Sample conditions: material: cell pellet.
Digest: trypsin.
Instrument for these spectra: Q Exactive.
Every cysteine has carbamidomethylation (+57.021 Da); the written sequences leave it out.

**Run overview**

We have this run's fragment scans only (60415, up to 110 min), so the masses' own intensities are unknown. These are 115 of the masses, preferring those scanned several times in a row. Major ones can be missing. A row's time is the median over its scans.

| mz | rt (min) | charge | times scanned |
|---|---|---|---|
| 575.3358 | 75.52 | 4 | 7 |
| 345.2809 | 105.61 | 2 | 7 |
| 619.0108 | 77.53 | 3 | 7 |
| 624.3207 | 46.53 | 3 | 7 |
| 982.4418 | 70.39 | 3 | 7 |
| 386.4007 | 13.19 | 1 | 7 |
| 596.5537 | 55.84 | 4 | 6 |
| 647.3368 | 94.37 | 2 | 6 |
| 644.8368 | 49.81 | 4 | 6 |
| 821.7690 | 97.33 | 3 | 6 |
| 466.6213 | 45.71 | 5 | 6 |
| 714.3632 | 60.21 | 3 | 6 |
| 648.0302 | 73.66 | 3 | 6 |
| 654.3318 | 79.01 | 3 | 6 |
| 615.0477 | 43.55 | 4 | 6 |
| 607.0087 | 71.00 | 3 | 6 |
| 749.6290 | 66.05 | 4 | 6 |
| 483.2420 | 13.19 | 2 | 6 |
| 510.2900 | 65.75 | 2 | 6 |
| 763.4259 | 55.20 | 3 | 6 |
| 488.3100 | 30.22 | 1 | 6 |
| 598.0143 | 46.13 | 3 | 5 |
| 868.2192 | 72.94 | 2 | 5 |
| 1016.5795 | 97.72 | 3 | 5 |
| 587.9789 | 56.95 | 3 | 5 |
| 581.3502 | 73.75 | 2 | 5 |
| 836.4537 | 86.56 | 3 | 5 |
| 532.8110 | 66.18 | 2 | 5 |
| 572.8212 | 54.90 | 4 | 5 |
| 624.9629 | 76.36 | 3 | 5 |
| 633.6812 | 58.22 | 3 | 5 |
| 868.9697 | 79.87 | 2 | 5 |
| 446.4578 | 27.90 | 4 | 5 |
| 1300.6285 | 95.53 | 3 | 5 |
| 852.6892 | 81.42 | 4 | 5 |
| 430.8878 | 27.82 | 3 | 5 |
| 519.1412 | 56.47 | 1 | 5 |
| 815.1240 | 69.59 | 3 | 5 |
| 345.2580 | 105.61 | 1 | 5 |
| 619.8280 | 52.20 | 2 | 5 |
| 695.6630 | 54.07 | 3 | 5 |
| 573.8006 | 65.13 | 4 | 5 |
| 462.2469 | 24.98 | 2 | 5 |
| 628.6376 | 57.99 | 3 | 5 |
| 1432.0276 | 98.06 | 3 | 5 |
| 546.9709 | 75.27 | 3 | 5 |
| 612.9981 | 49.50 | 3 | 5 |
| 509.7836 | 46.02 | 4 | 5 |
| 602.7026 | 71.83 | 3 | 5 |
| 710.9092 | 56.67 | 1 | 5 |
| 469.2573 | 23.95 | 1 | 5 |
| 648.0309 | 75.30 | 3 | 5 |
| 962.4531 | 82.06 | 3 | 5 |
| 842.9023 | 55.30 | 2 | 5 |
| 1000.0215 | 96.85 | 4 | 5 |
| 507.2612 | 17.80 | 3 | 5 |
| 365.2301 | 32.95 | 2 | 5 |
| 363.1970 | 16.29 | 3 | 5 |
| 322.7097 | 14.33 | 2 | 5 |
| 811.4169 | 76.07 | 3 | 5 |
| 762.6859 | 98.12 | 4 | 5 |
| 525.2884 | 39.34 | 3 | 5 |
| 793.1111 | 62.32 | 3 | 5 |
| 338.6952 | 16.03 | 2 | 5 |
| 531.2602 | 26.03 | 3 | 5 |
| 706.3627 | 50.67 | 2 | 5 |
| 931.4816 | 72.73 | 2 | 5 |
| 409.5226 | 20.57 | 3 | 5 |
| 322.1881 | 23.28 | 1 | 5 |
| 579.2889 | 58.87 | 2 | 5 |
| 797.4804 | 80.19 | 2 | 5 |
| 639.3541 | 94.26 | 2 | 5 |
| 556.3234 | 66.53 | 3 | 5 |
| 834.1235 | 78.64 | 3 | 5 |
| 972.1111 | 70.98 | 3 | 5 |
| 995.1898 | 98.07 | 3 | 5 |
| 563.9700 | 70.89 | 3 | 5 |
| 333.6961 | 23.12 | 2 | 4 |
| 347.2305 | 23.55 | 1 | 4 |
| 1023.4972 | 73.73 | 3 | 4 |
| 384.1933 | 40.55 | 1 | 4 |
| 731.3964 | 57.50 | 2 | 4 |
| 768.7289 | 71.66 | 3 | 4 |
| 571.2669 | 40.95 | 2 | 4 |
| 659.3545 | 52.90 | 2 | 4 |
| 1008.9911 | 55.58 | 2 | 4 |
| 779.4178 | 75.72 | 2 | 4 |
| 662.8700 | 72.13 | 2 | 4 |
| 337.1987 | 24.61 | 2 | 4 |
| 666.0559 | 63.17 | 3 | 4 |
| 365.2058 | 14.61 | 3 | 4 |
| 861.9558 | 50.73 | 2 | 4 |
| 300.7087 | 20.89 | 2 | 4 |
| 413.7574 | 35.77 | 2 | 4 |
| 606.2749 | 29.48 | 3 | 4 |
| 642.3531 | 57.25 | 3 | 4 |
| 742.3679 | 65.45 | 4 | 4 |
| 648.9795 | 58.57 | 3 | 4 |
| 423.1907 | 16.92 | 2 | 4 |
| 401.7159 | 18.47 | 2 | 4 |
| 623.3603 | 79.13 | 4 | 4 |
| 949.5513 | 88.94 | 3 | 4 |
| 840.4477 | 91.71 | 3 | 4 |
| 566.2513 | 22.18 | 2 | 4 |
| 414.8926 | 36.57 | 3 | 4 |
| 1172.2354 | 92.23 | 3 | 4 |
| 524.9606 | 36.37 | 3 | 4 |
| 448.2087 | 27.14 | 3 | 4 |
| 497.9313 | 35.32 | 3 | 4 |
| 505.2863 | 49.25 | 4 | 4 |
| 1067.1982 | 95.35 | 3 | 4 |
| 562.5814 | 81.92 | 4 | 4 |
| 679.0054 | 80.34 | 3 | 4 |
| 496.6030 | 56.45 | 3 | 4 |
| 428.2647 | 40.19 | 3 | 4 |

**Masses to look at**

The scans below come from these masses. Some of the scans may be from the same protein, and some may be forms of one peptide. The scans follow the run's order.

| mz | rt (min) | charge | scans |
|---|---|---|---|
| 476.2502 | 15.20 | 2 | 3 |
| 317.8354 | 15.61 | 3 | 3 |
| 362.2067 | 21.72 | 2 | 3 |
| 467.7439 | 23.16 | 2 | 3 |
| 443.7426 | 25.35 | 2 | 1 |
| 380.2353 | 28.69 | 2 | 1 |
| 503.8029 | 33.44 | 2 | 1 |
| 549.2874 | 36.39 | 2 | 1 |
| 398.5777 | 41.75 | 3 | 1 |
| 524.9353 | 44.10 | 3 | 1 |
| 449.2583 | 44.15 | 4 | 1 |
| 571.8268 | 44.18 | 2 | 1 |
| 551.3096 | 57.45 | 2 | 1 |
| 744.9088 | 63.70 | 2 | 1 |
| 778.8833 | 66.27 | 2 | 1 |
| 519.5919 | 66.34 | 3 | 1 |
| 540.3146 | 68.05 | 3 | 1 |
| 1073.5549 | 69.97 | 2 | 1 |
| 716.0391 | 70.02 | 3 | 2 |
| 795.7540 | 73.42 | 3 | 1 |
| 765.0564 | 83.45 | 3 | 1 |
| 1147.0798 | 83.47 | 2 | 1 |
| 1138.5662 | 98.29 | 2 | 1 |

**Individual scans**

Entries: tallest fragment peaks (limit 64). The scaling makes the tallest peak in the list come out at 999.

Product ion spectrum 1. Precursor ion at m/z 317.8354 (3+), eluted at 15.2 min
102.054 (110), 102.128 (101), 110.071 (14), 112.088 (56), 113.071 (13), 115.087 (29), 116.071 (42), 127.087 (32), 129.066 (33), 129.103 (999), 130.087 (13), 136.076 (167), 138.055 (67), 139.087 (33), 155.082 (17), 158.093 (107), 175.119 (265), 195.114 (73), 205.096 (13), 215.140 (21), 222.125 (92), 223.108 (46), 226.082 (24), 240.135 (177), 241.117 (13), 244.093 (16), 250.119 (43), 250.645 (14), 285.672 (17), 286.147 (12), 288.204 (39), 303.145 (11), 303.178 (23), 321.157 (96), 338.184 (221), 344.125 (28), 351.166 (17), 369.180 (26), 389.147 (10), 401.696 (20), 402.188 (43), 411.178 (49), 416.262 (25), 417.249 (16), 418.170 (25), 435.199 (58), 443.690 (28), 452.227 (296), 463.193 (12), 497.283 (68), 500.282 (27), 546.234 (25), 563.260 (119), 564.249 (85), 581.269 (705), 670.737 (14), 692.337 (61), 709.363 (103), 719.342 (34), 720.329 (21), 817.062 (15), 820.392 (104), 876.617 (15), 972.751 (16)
Candidates, best first:
1. LEKENYR	99%
Assigned peaks:
y1: 175.119
y2: 338.184
y3: 452.227
y4: 581.269
y5: 709.363
y1-NH3: 158.093
y2-NH3: 321.157
y3-NH3: 435.199
y4-H2O: 563.260
y5-NH3: 692.337
y6-H2O: 820.392
a2: 215.140
EN-H2O internal: 226.082
EN internal: 244.093
E immonium: 102.054
R-NH3 immonium: 112.088
Y immonium: 136.076

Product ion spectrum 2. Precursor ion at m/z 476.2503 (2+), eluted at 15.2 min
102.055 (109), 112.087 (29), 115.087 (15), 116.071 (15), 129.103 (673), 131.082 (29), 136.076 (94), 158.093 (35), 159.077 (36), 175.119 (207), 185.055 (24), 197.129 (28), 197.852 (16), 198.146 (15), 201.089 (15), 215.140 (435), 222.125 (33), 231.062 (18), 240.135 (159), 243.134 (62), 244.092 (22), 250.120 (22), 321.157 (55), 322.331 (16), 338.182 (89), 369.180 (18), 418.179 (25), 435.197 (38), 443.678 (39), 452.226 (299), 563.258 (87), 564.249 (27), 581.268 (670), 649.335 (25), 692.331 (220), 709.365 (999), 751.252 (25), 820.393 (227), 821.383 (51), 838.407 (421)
The same neutral mass as scan 1, in a different charge state and at about the same time. Recurring here: that scan's y1, y2, y3, y4 and y5.
Candidates, best first:
1. LEKENYR	99%
Assigned peaks:
y1: 175.119
y2: 338.182
y3: 452.226
y4: 581.268
y5: 709.365
y6: 838.407
b2: 243.134
y1-NH3: 158.093
y2-NH3: 321.157
y3-NH3: 435.197
y4-H2O: 563.258
y5-NH3: 692.331
y6-H2O: 820.393
y6-NH3: 821.383
a2: 215.140
EN internal: 244.092
E immonium: 102.055
R-NH3 immonium: 112.087
Y immonium: 136.076

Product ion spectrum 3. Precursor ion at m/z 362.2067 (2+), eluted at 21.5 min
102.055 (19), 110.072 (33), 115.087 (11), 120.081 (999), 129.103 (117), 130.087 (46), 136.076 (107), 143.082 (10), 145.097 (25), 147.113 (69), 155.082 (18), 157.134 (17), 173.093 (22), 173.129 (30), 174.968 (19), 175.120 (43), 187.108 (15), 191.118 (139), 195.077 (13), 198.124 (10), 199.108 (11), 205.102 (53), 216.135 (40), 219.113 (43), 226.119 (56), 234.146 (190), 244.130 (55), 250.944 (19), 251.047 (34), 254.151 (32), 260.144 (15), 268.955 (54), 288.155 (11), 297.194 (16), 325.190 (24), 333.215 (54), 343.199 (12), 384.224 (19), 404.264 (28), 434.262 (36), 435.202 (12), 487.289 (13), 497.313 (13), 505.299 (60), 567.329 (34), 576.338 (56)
Candidates, best first:
1. FAATVSK	99%
Assigned peaks:
y1: 147.113
y2: 234.146
y3: 333.215
y4: 434.262
y5: 505.299
y6: 576.338
b2: 219.113
y1-H2O: 129.103
y1-NH3: 130.087
y2-H2O: 216.135
y5-H2O: 487.289
a2: 191.118
AA-CO internal: 115.087
AA internal: 143.082
AT-CO internal: 145.097
AT-H2O internal: 155.082
AT internal: 173.093
VS internal: 187.108
AAT-H2O internal: 226.119
AAT internal: 244.130
TVS internal: 288.155
AATV internal: 343.199
F immonium: 120.081

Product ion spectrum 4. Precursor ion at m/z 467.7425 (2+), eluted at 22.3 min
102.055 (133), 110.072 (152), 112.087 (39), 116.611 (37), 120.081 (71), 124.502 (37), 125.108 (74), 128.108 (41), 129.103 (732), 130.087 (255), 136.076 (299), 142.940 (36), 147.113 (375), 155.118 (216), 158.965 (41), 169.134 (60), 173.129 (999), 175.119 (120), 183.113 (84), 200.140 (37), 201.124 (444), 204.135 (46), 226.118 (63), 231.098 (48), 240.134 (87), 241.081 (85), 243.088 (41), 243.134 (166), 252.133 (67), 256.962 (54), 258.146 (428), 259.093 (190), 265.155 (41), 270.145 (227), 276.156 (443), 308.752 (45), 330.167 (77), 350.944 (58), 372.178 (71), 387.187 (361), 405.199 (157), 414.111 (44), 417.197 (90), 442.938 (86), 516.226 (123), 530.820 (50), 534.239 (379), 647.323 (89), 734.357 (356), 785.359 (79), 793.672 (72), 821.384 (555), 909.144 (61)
Candidates, best first:
1. LSSIEEEK	99%
Assigned peaks:
y1: 147.113
y2: 276.156
y3: 405.199
y4: 534.239
y5: 647.323
y6: 734.357
y7: 821.384
b2: 201.124
y1-H2O: 129.103
y1-NH3: 130.087
y2-H2O: 258.146
y3-H2O: 387.187
y4-H2O: 516.226
b2-H2O: 183.113
b3-H2O: 270.145
a2: 173.129
EE-CO internal: 231.098
EE-H2O internal: 241.081
IE internal: 243.134
EE internal: 259.093
SIE internal: 330.167
IEE internal: 372.178
SSIE internal: 417.197
E immonium: 102.055

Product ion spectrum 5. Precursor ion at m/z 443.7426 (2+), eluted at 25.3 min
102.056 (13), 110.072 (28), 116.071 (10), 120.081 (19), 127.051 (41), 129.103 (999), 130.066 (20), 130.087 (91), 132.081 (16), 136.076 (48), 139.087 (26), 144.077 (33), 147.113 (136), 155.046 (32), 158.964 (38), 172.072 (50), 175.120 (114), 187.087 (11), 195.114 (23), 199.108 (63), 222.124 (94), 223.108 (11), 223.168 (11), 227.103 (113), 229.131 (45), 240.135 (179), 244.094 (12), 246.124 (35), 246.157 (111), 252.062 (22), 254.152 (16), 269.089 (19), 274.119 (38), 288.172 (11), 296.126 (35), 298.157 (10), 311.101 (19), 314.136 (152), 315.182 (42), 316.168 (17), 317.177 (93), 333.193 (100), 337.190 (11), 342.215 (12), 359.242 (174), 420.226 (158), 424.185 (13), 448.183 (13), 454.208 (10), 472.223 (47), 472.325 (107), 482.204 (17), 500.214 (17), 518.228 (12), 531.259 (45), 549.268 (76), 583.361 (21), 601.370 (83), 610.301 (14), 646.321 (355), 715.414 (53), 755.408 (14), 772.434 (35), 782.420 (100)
Candidates, best first:
1. NGNELIAR	99%
Assigned peaks:
y1: 175.120
y2: 246.157
y3: 359.242
y4: 472.325
y5: 601.370
y6: 715.414
y7: 772.434
b2: 172.072
y2-NH3: 229.131
y3-NH3: 342.215
y5-H2O: 583.361
y7-NH3: 755.408
b2-NH3: 155.046
b3-NH3: 269.089
a2: 144.077
E immonium: 102.056

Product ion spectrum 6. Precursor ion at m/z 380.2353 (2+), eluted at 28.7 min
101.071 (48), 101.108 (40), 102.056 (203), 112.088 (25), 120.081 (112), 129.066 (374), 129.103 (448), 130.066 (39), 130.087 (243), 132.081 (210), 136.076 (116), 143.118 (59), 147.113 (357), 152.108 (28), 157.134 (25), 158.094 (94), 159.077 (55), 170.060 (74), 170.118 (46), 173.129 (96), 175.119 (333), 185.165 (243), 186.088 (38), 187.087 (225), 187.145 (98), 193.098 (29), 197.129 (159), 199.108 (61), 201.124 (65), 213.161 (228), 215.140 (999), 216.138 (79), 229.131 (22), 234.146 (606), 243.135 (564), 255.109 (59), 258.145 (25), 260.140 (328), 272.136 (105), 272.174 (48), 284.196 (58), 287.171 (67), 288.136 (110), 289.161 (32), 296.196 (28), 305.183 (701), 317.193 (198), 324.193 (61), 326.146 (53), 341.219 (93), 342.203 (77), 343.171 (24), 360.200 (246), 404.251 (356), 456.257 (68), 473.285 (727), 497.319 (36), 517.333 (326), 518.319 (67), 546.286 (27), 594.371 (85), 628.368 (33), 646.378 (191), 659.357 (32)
Candidates, best first:
1. LEIVASK	98%
Assigned peaks:
y1: 147.113
y2: 234.146
y3: 305.183
y4: 404.251
y5: 517.333
y6: 646.378
b2: 243.135
y1-H2O: 129.103
y1-NH3: 130.087
y2-H2O: 216.138
y3-H2O: 287.171
y6-H2O: 628.368
a2: 215.140
AS internal: 159.077
IV-CO internal: 185.165
IV internal: 213.161
VAS internal: 258.145
IVA internal: 284.196
EIV-H2O internal: 324.193
EIV internal: 342.203
K immonium: 101.108
E immonium: 102.056

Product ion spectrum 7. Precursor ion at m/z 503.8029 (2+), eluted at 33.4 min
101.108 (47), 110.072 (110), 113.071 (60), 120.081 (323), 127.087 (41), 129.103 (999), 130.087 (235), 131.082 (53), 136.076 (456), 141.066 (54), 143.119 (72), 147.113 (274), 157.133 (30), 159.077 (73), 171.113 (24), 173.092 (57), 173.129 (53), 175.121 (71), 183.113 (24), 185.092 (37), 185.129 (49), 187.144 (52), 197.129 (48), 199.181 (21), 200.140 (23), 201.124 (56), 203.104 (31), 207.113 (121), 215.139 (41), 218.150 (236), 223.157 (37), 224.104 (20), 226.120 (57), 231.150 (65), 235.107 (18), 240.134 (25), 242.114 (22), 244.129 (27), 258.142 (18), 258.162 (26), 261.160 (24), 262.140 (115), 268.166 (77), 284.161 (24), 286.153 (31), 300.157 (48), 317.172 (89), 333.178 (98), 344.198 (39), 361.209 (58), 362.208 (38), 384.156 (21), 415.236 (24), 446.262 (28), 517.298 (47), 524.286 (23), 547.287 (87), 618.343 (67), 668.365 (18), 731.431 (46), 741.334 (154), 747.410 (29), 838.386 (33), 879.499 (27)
Candidates, best first:
1. KFLTAIDAK	99%
Assigned peaks:
y1: 147.113
y2: 218.150
y3: 333.178
y4: 446.262
y5: 517.298
y6: 618.343
y7: 731.431
y1-H2O: 129.103
y1-NH3: 130.087
y2-H2O: 200.140
y2-NH3: 201.124
b2-H2O: 258.162
a1: 101.108
AID internal: 300.157
FLT-H2O internal: 344.198
FLT internal: 362.208
F immonium: 120.081
Probable second peptide in the scan: GIPGCYSVR [z=2] - b2 171.113, y1 175.121, b3 268.166, y4 524.286, y6 741.334, y7 838.386

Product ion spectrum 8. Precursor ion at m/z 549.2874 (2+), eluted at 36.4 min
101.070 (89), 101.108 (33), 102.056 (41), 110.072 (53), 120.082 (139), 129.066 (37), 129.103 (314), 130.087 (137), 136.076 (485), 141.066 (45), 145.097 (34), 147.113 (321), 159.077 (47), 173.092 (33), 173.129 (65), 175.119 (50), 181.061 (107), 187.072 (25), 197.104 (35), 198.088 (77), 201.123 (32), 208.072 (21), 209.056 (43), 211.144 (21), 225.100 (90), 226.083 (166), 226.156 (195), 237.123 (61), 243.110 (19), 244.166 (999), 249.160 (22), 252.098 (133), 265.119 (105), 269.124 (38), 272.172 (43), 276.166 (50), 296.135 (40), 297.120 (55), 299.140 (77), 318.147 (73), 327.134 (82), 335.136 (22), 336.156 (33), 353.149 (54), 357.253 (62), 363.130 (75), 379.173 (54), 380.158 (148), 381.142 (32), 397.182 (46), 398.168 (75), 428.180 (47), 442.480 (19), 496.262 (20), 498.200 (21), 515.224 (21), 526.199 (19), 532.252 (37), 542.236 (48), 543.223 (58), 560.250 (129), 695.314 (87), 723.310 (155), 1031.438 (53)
Candidates, best first:
1. QNATYYIPK	99%
Assigned peaks:
y1: 147.113
y2: 244.166
y3: 357.253
b2: 243.110
y1-H2O: 129.103
y1-NH3: 130.087
y2-H2O: 226.156
b2-H2O: 225.100
b2-NH3: 226.083
b3-H2O: 296.135
b3-NH3: 297.120
b4-H2O: 397.182
b4-NH3: 398.168
b5-H2O: 560.250
b6-H2O: 723.310
a1: 101.070
AT-CO internal: 145.097
AT internal: 173.092
IP internal: 211.144
TY-CO internal: 237.123
TY internal: 265.119
YY-CO internal: 299.140
ATY-H2O internal: 318.147
YY internal: 327.134
ATY internal: 336.156
TYY internal: 428.180
K immonium: 101.108
Y immonium: 136.076

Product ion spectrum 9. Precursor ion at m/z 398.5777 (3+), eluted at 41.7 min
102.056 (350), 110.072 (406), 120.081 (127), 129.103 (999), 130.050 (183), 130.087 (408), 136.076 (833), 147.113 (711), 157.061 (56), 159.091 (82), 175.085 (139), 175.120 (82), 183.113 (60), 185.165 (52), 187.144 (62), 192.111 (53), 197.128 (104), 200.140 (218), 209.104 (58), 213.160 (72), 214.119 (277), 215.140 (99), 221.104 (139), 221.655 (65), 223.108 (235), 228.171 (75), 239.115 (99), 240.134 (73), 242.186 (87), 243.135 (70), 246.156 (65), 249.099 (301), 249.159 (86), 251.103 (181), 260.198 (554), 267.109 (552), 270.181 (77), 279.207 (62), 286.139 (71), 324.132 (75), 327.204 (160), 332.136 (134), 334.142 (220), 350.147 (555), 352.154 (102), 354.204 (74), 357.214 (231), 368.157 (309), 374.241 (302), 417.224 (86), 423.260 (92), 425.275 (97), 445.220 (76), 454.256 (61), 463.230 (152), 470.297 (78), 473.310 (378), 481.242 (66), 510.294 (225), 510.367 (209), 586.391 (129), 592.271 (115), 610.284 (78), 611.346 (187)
Candidates, best first:
1. VKELLTSYIK	99%
Assigned peaks:
y1: 147.113
y2: 260.198
y3: 423.260
y4: 510.294
y5: 611.346
b2: 228.171
b3: 357.214
b4: 470.297
y1-H2O: 129.103
y1-NH3: 130.087
y2-H2O: 242.186
y6-NH3^2+: 354.204
E immonium: 102.056
Y immonium: 136.076
Probable second peptide in the scan: EHTLELVNLK [z=3] - b2 267.109, b3 368.157, y3 374.241, y4 473.310, b4 481.242, y5 586.391, b5 610.284

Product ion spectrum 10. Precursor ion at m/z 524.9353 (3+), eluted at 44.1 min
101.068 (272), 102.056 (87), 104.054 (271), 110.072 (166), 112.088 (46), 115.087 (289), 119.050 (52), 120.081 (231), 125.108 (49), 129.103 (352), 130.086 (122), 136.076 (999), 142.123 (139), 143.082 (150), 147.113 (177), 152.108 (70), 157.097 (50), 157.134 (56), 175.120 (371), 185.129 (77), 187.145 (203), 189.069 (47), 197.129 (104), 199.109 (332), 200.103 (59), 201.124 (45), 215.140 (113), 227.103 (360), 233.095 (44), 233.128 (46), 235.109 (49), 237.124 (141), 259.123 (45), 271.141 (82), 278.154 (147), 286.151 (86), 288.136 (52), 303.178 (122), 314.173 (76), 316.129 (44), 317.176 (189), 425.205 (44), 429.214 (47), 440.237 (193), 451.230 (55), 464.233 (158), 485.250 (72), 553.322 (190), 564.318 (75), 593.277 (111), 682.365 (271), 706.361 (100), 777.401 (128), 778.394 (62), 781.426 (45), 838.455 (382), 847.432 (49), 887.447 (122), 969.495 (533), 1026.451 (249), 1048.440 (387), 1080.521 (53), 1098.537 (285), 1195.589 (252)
Candidates, best first:
1. LTYPEMGVELHQR	99%
Assigned peaks:
y1: 175.120
y2: 303.178
y3: 440.237
y4: 553.322
y5: 682.365
y6: 781.426
y7: 838.455
y8: 969.495
y8^2+: 485.250
y9: 1098.537
y10: 1195.589
b2: 215.140
y2-NH3: 286.151
y9-H2O: 1080.521
b2-H2O: 197.129
a2: 187.145
GV-CO internal: 129.103
GV internal: 157.097
MG internal: 189.069
PE-CO internal: 199.109
PE internal: 227.103
MGV internal: 288.136
E immonium: 102.056
M immonium: 104.054
H immonium: 110.072
R-NH3 immonium: 112.088
Y immonium: 136.076
Probable second peptide in the scan: AAQAIEWMK [z=2] - b2 143.082, y1 147.113, b3 271.141, y2 278.154, y3 464.233, y4 593.277, y5 706.361, y6 777.401

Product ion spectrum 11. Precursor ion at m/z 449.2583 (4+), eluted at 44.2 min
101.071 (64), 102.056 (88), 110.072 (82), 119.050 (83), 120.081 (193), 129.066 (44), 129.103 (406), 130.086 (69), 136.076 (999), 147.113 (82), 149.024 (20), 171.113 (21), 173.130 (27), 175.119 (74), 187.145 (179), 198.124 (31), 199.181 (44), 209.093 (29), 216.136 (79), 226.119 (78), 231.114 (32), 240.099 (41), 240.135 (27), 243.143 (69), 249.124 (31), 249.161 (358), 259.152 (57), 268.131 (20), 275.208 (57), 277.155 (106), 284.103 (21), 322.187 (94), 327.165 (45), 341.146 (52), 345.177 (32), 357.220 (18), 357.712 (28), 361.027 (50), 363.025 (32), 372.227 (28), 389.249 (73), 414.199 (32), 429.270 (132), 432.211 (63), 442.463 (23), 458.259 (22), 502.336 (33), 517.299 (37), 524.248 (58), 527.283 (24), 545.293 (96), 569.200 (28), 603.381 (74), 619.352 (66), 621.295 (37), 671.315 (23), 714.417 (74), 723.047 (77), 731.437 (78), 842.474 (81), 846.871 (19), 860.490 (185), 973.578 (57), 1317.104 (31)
Candidates, best first:
1. SKESILYLEQTLNKK	99%
Assigned peaks:
y1: 147.113
y2: 275.208
y3: 389.249
y4: 502.336
y5: 603.381
y6: 731.437
y7: 860.490
y8: 973.578
b2: 216.136
b3: 345.177
b4: 432.211
b5: 545.293
y1-H2O: 129.103
y1-NH3: 130.086
y3-NH3: 372.227
y6-NH3: 714.417
y6-H2O^2+: 357.220
y6-NH3^2+: 357.712
y7-H2O: 842.474
b2-H2O: 198.124
b3-H2O: 327.165
b4-H2O: 414.199
b5-H2O: 527.283
a5: 517.299
NK internal: 243.143
LY-CO internal: 249.161
LY internal: 277.155
KESI internal: 458.259
Q immonium: 101.071
E immonium: 102.056
Y immonium: 136.076

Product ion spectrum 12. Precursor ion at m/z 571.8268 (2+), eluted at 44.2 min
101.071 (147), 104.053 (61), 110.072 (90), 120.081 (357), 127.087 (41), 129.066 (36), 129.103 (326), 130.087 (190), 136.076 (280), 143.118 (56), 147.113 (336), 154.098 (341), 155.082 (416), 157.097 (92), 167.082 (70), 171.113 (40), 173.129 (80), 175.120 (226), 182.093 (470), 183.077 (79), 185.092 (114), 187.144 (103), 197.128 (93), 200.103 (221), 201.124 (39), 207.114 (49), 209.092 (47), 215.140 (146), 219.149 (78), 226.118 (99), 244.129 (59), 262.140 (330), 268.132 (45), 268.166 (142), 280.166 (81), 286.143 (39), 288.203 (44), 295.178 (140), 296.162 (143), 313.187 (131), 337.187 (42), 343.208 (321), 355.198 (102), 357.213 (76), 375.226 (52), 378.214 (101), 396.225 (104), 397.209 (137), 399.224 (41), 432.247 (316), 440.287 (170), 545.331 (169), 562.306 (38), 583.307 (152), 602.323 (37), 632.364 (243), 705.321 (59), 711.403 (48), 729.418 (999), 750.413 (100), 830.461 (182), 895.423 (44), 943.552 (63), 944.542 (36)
Candidates, best first:
1. QALTPSLGLDK	99%
Assigned peaks:
y1: 147.113
y2: 262.140
y3: 375.226
y4: 432.247
y5: 545.331
y6: 632.364
y7: 729.418
y8: 830.461
y9: 943.552
b2: 200.103
b3: 313.187
b7: 711.403
y1-H2O: 129.103
y1-NH3: 130.087
y2-H2O: 244.129
y3-H2O: 357.213
b2-H2O: 182.093
b2-NH3: 183.077
b3-H2O: 295.178
b3-NH3: 296.162
b4-H2O: 396.225
b4-NH3: 397.209
b8-H2O: 750.413
a1: 101.071
LG-CO internal: 143.118
PS-CO internal: 157.097
PS-H2O internal: 167.082
LG internal: 171.113
SL-CO internal: 173.129
PS internal: 185.092
LT-CO internal: 187.144
LT-H2O internal: 197.128
SL internal: 201.124
LT internal: 215.140
PSLG internal: 355.198
LTPS internal: 399.224
PSLGLD internal: 583.307

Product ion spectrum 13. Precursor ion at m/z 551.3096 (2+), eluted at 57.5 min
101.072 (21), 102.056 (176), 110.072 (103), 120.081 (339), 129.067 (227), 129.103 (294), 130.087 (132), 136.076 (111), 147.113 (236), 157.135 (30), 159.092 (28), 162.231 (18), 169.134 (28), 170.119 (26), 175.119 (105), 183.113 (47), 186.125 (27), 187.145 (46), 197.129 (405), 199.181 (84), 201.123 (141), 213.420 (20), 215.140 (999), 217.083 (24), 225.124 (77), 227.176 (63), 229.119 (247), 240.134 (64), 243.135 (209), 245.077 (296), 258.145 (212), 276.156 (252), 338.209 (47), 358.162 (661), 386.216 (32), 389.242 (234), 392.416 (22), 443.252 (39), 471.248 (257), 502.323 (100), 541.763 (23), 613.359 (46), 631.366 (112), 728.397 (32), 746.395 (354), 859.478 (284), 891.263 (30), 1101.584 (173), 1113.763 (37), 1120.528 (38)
Candidates, best first:
1. EILDELIEK	99%
Assigned peaks:
y1: 147.113
y2: 276.156
y3: 389.242
y4: 502.323
y5: 631.366
y6: 746.395
y7: 859.478
b2: 243.135
b4: 471.248
y1-H2O: 129.103
y1-NH3: 130.087
y2-H2O: 258.145
y5-H2O: 613.359
b2-H2O: 225.124
b3-H2O: 338.209
a1: 102.056
a2: 215.140
a4: 443.252
IL-CO internal: 199.181
LD-CO internal: 201.123
DE-CO internal: 217.083
IL internal: 227.176
LD internal: 229.119
DE internal: 245.077
LDE internal: 358.162

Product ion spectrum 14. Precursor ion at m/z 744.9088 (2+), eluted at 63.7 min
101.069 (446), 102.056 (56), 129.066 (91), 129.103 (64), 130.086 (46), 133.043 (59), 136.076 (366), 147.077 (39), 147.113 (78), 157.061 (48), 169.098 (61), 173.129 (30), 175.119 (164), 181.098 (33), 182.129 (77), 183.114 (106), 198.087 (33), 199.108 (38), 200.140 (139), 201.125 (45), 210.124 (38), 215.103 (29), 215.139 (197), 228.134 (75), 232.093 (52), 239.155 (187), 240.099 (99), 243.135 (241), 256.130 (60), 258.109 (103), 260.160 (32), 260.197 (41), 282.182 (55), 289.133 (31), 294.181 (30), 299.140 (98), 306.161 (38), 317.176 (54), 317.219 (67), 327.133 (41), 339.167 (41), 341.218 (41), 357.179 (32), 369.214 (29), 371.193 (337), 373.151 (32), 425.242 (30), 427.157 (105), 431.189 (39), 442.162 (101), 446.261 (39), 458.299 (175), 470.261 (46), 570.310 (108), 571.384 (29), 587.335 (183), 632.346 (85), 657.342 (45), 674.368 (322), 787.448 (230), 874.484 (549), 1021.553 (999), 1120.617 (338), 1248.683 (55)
Candidates, best first:
1. SSGAQSLLLWEGIK	90%
Assigned peaks:
y1: 147.113
y2: 260.197
y3: 317.219
y4: 446.261
y5: 632.346
b3: 232.093
b5: 431.189
y1-H2O: 129.103
y1-NH3: 130.086
b2-H2O: 157.061
a2: 147.077
E immonium: 102.056

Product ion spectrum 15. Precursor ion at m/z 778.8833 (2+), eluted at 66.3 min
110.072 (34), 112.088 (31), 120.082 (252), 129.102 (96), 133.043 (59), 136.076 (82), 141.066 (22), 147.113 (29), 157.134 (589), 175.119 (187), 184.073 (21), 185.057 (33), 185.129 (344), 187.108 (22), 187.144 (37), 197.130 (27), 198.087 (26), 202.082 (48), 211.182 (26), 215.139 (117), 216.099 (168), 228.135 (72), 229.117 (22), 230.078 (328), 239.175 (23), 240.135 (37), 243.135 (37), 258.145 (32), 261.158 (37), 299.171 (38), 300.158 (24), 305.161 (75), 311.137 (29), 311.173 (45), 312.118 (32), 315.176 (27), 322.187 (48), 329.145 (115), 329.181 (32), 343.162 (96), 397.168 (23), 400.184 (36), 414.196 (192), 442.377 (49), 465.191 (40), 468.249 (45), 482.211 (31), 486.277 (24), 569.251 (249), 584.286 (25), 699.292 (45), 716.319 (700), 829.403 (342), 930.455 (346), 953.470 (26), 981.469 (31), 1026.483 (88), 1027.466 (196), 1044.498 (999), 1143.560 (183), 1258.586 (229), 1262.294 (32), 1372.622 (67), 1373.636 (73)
Candidates, best first:
1. ALNDVNTIFSCFR	99%
Assigned peaks:
y1: 175.119
y2: 322.187
y3: 482.211
y4: 569.251
y5: 716.319
y6: 829.403
y7: 930.455
y8: 1044.498
y9: 1143.560
y10: 1258.586
y11: 1372.622
b2: 185.129
b3: 299.171
b4: 414.196
y2-NH3: 305.161
y3-NH3: 465.191
y5-NH3: 699.292
y8-H2O: 1026.483
y8-NH3: 1027.466
b4-NH3: 397.168
a2: 157.134
TI-CO internal: 187.144
TI-H2O internal: 197.130
NT-H2O internal: 198.087
ND-CO internal: 202.082
TI internal: 215.139
NT internal: 216.099
LN internal: 228.135
ND internal: 230.078
IF internal: 261.158
NTI-H2O internal: 311.173
NDV internal: 329.145
NTI internal: 329.181
LND internal: 343.162
R-NH3 immonium: 112.088
F immonium: 120.082
C(cam) immonium: 133.043
y11 isotope: 1373.636

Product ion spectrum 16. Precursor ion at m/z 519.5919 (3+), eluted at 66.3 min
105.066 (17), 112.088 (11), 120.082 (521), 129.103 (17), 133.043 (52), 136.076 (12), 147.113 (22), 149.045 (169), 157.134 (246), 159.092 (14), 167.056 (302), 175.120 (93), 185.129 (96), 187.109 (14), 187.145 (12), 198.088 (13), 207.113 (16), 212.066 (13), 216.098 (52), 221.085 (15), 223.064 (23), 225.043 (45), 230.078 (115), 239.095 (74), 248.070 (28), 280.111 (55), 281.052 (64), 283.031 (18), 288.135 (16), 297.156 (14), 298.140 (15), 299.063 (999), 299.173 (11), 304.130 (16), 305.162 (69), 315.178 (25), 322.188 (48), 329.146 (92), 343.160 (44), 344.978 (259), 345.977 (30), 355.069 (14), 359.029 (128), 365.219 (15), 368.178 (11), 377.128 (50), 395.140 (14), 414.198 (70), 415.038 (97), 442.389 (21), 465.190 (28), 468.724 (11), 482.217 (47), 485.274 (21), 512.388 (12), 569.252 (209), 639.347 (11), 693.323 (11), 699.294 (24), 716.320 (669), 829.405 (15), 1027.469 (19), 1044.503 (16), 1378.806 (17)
The same neutral mass as scan 15, at another charge and at about the same time. Recurring here: scan 15's b4, y1, y2, y3, y4, y5, y6 and y8.
Candidates, best first:
1. ALNDVNTIFSCFR	99%
Assigned peaks:
y1: 175.120
y2: 322.188
y3: 482.217
y4: 569.252
y5: 716.320
y6: 829.405
y8: 1044.503
b2: 185.129
b3: 299.173
b4: 414.198
y2-NH3: 305.162
y3-NH3: 465.190
y5-NH3: 699.294
y8-NH3: 1027.469
a2: 157.134
NT-H2O internal: 198.088
NT internal: 216.098
ND internal: 230.078
SC internal: 248.070
NDV internal: 329.146
LND internal: 343.160
FSC-H2O internal: 377.128
FSC internal: 395.140
R-NH3 immonium: 112.088
F immonium: 120.082
C(cam) immonium: 133.043

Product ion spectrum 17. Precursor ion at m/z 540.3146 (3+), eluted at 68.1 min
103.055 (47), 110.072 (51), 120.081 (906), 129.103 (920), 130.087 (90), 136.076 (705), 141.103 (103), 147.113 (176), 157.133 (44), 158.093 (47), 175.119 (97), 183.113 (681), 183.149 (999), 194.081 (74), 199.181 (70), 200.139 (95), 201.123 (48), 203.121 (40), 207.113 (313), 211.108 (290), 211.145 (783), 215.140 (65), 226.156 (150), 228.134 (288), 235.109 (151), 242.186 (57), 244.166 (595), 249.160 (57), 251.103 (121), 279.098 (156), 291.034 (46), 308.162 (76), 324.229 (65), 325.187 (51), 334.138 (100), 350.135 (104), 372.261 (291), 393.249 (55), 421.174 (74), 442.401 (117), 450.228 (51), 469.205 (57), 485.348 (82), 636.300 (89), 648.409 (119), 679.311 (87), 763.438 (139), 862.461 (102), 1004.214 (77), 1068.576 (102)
Candidates, best first:
1. LNPLLSFADYIKPK	99%
Assigned peaks:
y1: 147.113
y2: 244.166
y3: 372.261
y4: 485.348
y5: 648.409
y6: 763.438
y9: 1068.576
b2: 228.134
b3: 325.187
y1-H2O: 129.103
y1-NH3: 130.087
y2-H2O: 226.156
b2-NH3: 211.108
b3-NH3: 308.162
a2: 200.139
PLL internal: 324.229
FAD internal: 334.138
ADY internal: 350.135
SFAD internal: 421.174
F immonium: 120.081
Y immonium: 136.076

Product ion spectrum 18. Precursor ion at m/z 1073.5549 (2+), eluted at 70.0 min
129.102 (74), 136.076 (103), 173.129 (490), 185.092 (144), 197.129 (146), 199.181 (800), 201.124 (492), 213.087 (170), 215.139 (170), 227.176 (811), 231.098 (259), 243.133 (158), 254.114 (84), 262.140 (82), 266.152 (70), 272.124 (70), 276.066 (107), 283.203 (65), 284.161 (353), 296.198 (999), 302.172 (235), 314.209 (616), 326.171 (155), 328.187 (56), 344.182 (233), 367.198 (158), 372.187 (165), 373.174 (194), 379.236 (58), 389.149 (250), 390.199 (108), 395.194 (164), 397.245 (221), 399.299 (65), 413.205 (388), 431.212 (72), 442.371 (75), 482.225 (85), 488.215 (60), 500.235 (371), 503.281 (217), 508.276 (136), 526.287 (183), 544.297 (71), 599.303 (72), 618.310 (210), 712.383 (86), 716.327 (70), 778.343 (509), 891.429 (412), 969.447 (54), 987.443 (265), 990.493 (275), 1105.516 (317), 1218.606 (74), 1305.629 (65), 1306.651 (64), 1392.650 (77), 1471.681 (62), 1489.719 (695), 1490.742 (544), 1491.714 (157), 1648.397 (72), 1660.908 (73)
Candidates, best first:
1. LLSITEPSSIDVLCDIQDK	99%
Assigned peaks:
y2: 262.140
y3: 390.199
y4: 503.281
y5: 618.310
y6: 778.343
y7: 891.429
y8: 990.493
y9: 1105.516
y10: 1218.606
y11: 1305.629
y12: 1392.650
y13: 1489.719
b2: 227.176
b3: 314.209
y1-H2O: 129.102
y3-H2O: 372.187
y3-NH3: 373.174
y13-H2O: 1471.681
b3-H2O: 296.198
a2: 199.181
LS-CO internal: 173.129
PS internal: 185.092
IT-H2O internal: 197.129
LS internal: 201.124
TE-H2O internal: 213.087
IT internal: 215.139
TE internal: 231.098
PSS-H2O internal: 254.114
PSS internal: 272.124
CD internal: 276.066
SIT-H2O internal: 284.161
SIT internal: 302.172
ITE-H2O internal: 326.171
IDV internal: 328.187
ITE internal: 344.182
LCD internal: 389.149
SITE internal: 431.212
DVLC internal: 488.215
PSSID internal: 500.235
PSSIDV internal: 599.303

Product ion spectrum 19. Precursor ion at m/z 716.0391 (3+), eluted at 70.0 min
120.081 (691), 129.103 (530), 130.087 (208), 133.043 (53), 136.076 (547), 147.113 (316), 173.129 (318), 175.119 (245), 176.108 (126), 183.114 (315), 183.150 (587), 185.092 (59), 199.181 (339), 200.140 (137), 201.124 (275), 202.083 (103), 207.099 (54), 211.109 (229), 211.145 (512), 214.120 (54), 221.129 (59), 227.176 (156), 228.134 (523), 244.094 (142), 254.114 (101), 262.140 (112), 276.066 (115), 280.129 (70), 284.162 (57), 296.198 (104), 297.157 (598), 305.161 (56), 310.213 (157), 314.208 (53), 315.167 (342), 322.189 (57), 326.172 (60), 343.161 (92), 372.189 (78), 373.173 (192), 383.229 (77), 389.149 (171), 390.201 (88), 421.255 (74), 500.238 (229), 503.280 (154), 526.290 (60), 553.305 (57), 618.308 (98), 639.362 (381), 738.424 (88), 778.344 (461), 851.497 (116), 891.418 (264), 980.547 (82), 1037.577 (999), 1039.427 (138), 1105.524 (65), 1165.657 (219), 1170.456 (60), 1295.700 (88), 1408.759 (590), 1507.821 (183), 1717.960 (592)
Same neutral mass as scan 18, in a different charge state and at about the same time. Shared peaks include scan 18's b3, y2, y3, y4, y5, y6, y7 and y9.
Candidates, best first:
1. LLSITEPSSIDVLCDIQDK	99%
Assigned peaks:
y1: 147.113
y2: 262.140
y3: 390.201
y4: 503.280
y5: 618.308
y6: 778.344
y7: 891.418
y9: 1105.524
b2: 227.176
b3: 314.208
y1-H2O: 129.103
y1-NH3: 130.087
y3-H2O: 372.189
y3-NH3: 373.173
b3-H2O: 296.198
b6-H2O: 639.362
a2: 199.181
LCD internal: 389.149
PSSID internal: 500.238
C(cam) immonium: 133.043
Probable second peptide in the scan: LNSLPIVNEKGELVAFVFR [z=3] - y1 175.119, b2 228.134, b3 315.167, y2 322.189, y3 421.255, b8 851.497, b9 980.547, y9 1037.577, b11 1165.657, y12 1408.759, y13 1507.821, y15 1717.960

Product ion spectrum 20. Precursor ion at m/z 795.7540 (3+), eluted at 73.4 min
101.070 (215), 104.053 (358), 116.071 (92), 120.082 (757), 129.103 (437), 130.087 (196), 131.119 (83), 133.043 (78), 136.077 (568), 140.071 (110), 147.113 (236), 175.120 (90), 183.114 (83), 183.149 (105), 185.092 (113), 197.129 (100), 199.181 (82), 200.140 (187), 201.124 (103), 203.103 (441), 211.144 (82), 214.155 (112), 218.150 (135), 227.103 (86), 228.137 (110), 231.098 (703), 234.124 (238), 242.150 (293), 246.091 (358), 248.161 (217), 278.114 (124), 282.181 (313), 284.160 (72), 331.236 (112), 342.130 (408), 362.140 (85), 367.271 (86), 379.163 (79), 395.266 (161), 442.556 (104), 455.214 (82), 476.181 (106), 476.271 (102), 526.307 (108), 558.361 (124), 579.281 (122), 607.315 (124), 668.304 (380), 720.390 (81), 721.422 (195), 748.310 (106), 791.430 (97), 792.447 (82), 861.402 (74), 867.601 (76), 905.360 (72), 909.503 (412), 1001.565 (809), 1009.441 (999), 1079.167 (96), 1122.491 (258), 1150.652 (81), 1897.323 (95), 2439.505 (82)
Candidates, best first:
1. NFKDYPEDILQISTYNLLAK	99%
Assigned peaks:
y1: 147.113
y2: 218.150
y3: 331.236
y5: 558.361
y6: 721.422
y8: 909.503
y10: 1150.652
b5: 668.304
b8: 1009.441
y1-H2O: 129.103
y1-NH3: 130.087
y2-H2O: 200.140
y2-NH3: 201.124
a2: 234.124
PED internal: 342.130
TYN internal: 379.163
PEDI internal: 455.214
Q immonium: 101.070
F immonium: 120.082
Y immonium: 136.077
Probable second peptide in the scan: TEMNLPIAIMLDTK [z=2] - b2 231.098, y2 248.161, b3 362.140, b4 476.181, y4 476.271, y5 607.315, y7 791.430, y9 1001.565

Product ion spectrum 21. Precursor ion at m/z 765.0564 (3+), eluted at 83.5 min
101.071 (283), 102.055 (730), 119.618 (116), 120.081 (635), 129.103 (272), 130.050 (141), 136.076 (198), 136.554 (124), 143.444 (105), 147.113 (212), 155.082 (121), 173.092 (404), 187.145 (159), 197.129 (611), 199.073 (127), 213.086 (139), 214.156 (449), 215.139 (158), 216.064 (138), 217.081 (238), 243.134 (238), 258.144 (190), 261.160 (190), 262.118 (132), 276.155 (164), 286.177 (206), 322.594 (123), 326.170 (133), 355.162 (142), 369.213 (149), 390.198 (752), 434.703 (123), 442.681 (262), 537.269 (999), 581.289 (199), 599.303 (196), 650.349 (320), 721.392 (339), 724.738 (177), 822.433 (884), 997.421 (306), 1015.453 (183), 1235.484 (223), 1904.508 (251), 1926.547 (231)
Candidates, best first:
1. QIDLEEASELETITALFNEK	90%
Assigned peaks:
y1: 147.113
y2: 276.155
y3: 390.198
y4: 537.269
y5: 650.349
y6: 721.392
y7: 822.433
b5: 599.303
b9: 1015.453
y1-H2O: 129.103
y2-H2O: 258.144
b5-H2O: 581.289
a1: 101.071
a2: 214.156
TA-H2O internal: 155.082
TA internal: 173.092
TI-CO internal: 187.145
TI-H2O internal: 197.129
SE-H2O internal: 199.073
TI internal: 215.139
SE internal: 217.081
LE internal: 243.134
LF internal: 261.160
FN internal: 262.118
ITA internal: 286.177
E immonium: 102.055
F immonium: 120.081

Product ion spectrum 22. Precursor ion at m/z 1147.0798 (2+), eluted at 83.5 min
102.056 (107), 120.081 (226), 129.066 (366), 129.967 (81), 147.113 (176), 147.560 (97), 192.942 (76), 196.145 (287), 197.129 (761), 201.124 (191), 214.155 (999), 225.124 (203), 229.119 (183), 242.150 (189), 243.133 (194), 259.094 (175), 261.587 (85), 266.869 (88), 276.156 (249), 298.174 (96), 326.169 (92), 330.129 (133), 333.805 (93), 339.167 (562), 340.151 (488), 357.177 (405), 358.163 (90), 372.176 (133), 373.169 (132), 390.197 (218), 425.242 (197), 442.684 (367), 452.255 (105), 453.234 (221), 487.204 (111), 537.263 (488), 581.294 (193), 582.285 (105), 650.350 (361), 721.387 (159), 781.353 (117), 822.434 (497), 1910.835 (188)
The same neutral mass as scan 21, at another charge and at about the same time. The peaks in common include scan 21's y1, y2, y3, y4, y5, y6 and y7.
Candidates, best first:
1. QIDLEEASELETITALFNEK	90%
Assigned peaks:
y1: 147.113
y2: 276.156
y3: 390.197
y4: 537.263
y5: 650.350
y6: 721.387
y7: 822.434
b2: 242.150
b3: 357.177
y3-NH3: 373.169
b2-NH3: 225.124
b3-H2O: 339.167
b3-NH3: 340.151
b4-H2O: 452.255
b4-NH3: 453.234
b5-H2O: 581.294
a2: 214.155
ID-CO internal: 201.124
ID internal: 229.119
LE internal: 243.133
EE internal: 259.094
EEA internal: 330.129
DLE internal: 358.163
LEE internal: 372.176
DLEE internal: 487.204
E immonium: 102.056
F immonium: 120.081

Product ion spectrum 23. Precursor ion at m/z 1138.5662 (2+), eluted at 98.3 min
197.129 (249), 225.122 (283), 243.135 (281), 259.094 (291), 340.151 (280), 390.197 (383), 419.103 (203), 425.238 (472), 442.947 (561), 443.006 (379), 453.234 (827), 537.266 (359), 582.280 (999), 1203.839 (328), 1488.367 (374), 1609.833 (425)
Against scan 22, the neutral mass is about 17.03 Da lighter. Recurring here: that scan's y3 and y4. Shifted by that mass: that scan's b2 to 225.122, b3 to 340.151.
Candidates, best first:
1. [-17.0265]-QIDLEEASELETITALFNEK	90%
Assigned peaks:
y3: 390.197
y4: 537.266
b2: 225.122
b3: 340.151
b4: 453.234
b5: 582.280
a2: 197.129
a4: 425.238
LE internal: 243.135
EE internal: 259.094

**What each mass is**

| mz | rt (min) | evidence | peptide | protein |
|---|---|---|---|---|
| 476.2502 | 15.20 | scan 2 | LEKENYR | ABC transporter permease (A0AAE6M8R2) |
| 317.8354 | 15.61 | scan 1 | LEKENYR | ABC transporter permease (A0AAE6M8R2) |
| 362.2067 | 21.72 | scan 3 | FAATVSK | Acetyltransferase (GNAT) domain protein (A0A0B7GVK6) |
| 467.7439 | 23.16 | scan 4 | LSSIEEEK | ABC transporter permease (A0AAE6M8R2) |
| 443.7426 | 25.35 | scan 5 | NGNELIAR | Acetyltransferase (GNAT) domain protein (A0A0B7GVK6) |
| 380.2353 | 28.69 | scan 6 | LEIVASK | ABC transporter permease (A0AAE6M8R2) |
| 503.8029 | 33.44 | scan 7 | KFLTAIDAK | Acetyltransferase (GNAT) domain protein (A0A0B7GVK6) |
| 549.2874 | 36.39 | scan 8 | QNATYYIPK | ABC transporter permease (A0AAE6M8R2) |
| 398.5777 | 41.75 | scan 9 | VKELLTSYIK | ABC transporter permease (A0AAE6M8R2) |
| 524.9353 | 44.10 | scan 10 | LTYPEMGVELHQR | ABC transporter permease (A0AAE6M8R2) |
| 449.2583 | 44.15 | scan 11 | SKESILYLEQTLNKK | ABC transporter permease (A0AAE6M8R2) |
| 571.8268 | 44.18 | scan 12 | QALTPSLGLDK | ABC transporter permease (A0AAE6M8R2) |
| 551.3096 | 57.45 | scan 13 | EILDELIEK | Acetyltransferase (GNAT) domain protein (A0A0B7GVK6) |
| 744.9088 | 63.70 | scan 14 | SSGAQSLLLWEGIK | Acetyltransferase (GNAT) domain protein (A0A0B7GVK6) |
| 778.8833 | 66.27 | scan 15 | ALNDVNTIFSCFR | Acetyltransferase (GNAT) domain protein (A0A0B7GVK6) |
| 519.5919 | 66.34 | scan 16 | ALNDVNTIFSCFR | Acetyltransferase (GNAT) domain protein (A0A0B7GVK6) |
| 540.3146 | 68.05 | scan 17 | LNPLLSFADYIKPK | Acetyltransferase (GNAT) domain protein (A0A0B7GVK6) |
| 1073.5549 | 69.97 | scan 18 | LLSITEPSSIDVLCDIQDK | Acetyltransferase (GNAT) domain protein (A0A0B7GVK6) |
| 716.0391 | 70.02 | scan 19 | LLSITEPSSIDVLCDIQDK | Acetyltransferase (GNAT) domain protein (A0A0B7GVK6) |
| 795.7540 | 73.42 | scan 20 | NFKDYPEDILQISTYNLLAK | ABC transporter permease (A0AAE6M8R2) |
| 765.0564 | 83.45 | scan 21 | QIDLEEASELETITALFNEK | ABC transporter permease (A0AAE6M8R2) |
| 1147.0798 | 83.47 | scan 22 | QIDLEEASELETITALFNEK | ABC transporter permease (A0AAE6M8R2) |
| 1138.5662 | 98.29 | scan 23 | [-17.0265]-QIDLEEASELETITALFNEK | ABC transporter permease (A0AAE6M8R2) |

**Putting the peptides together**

- Scans 1, 2, 4, 6, 8, 9, 10, 11, 12, 20, 21, 22 and 23: 10 peptides of ABC transporter permease (FUT82_12470, A0AAE6M8R2, Treponema phagedenis). These scans cover residues 187-206, 382-388, 393-407, 417-424, 459-485, 494-513, 553-562 and 578-590 of its 615 residues.
- Scans 3, 5, 7, 13, 14, 15, 16, 17, 18 and 19: 8 peptides of Acetyltransferase (GNAT) domain protein (TPHV1_420005, A0A0B7GVK6, Treponema phagedenis). These scans cover residues 35-42, 85-93, 131-143, 156-174, 204-212, 241-261 and 293-306 of its 315 residues.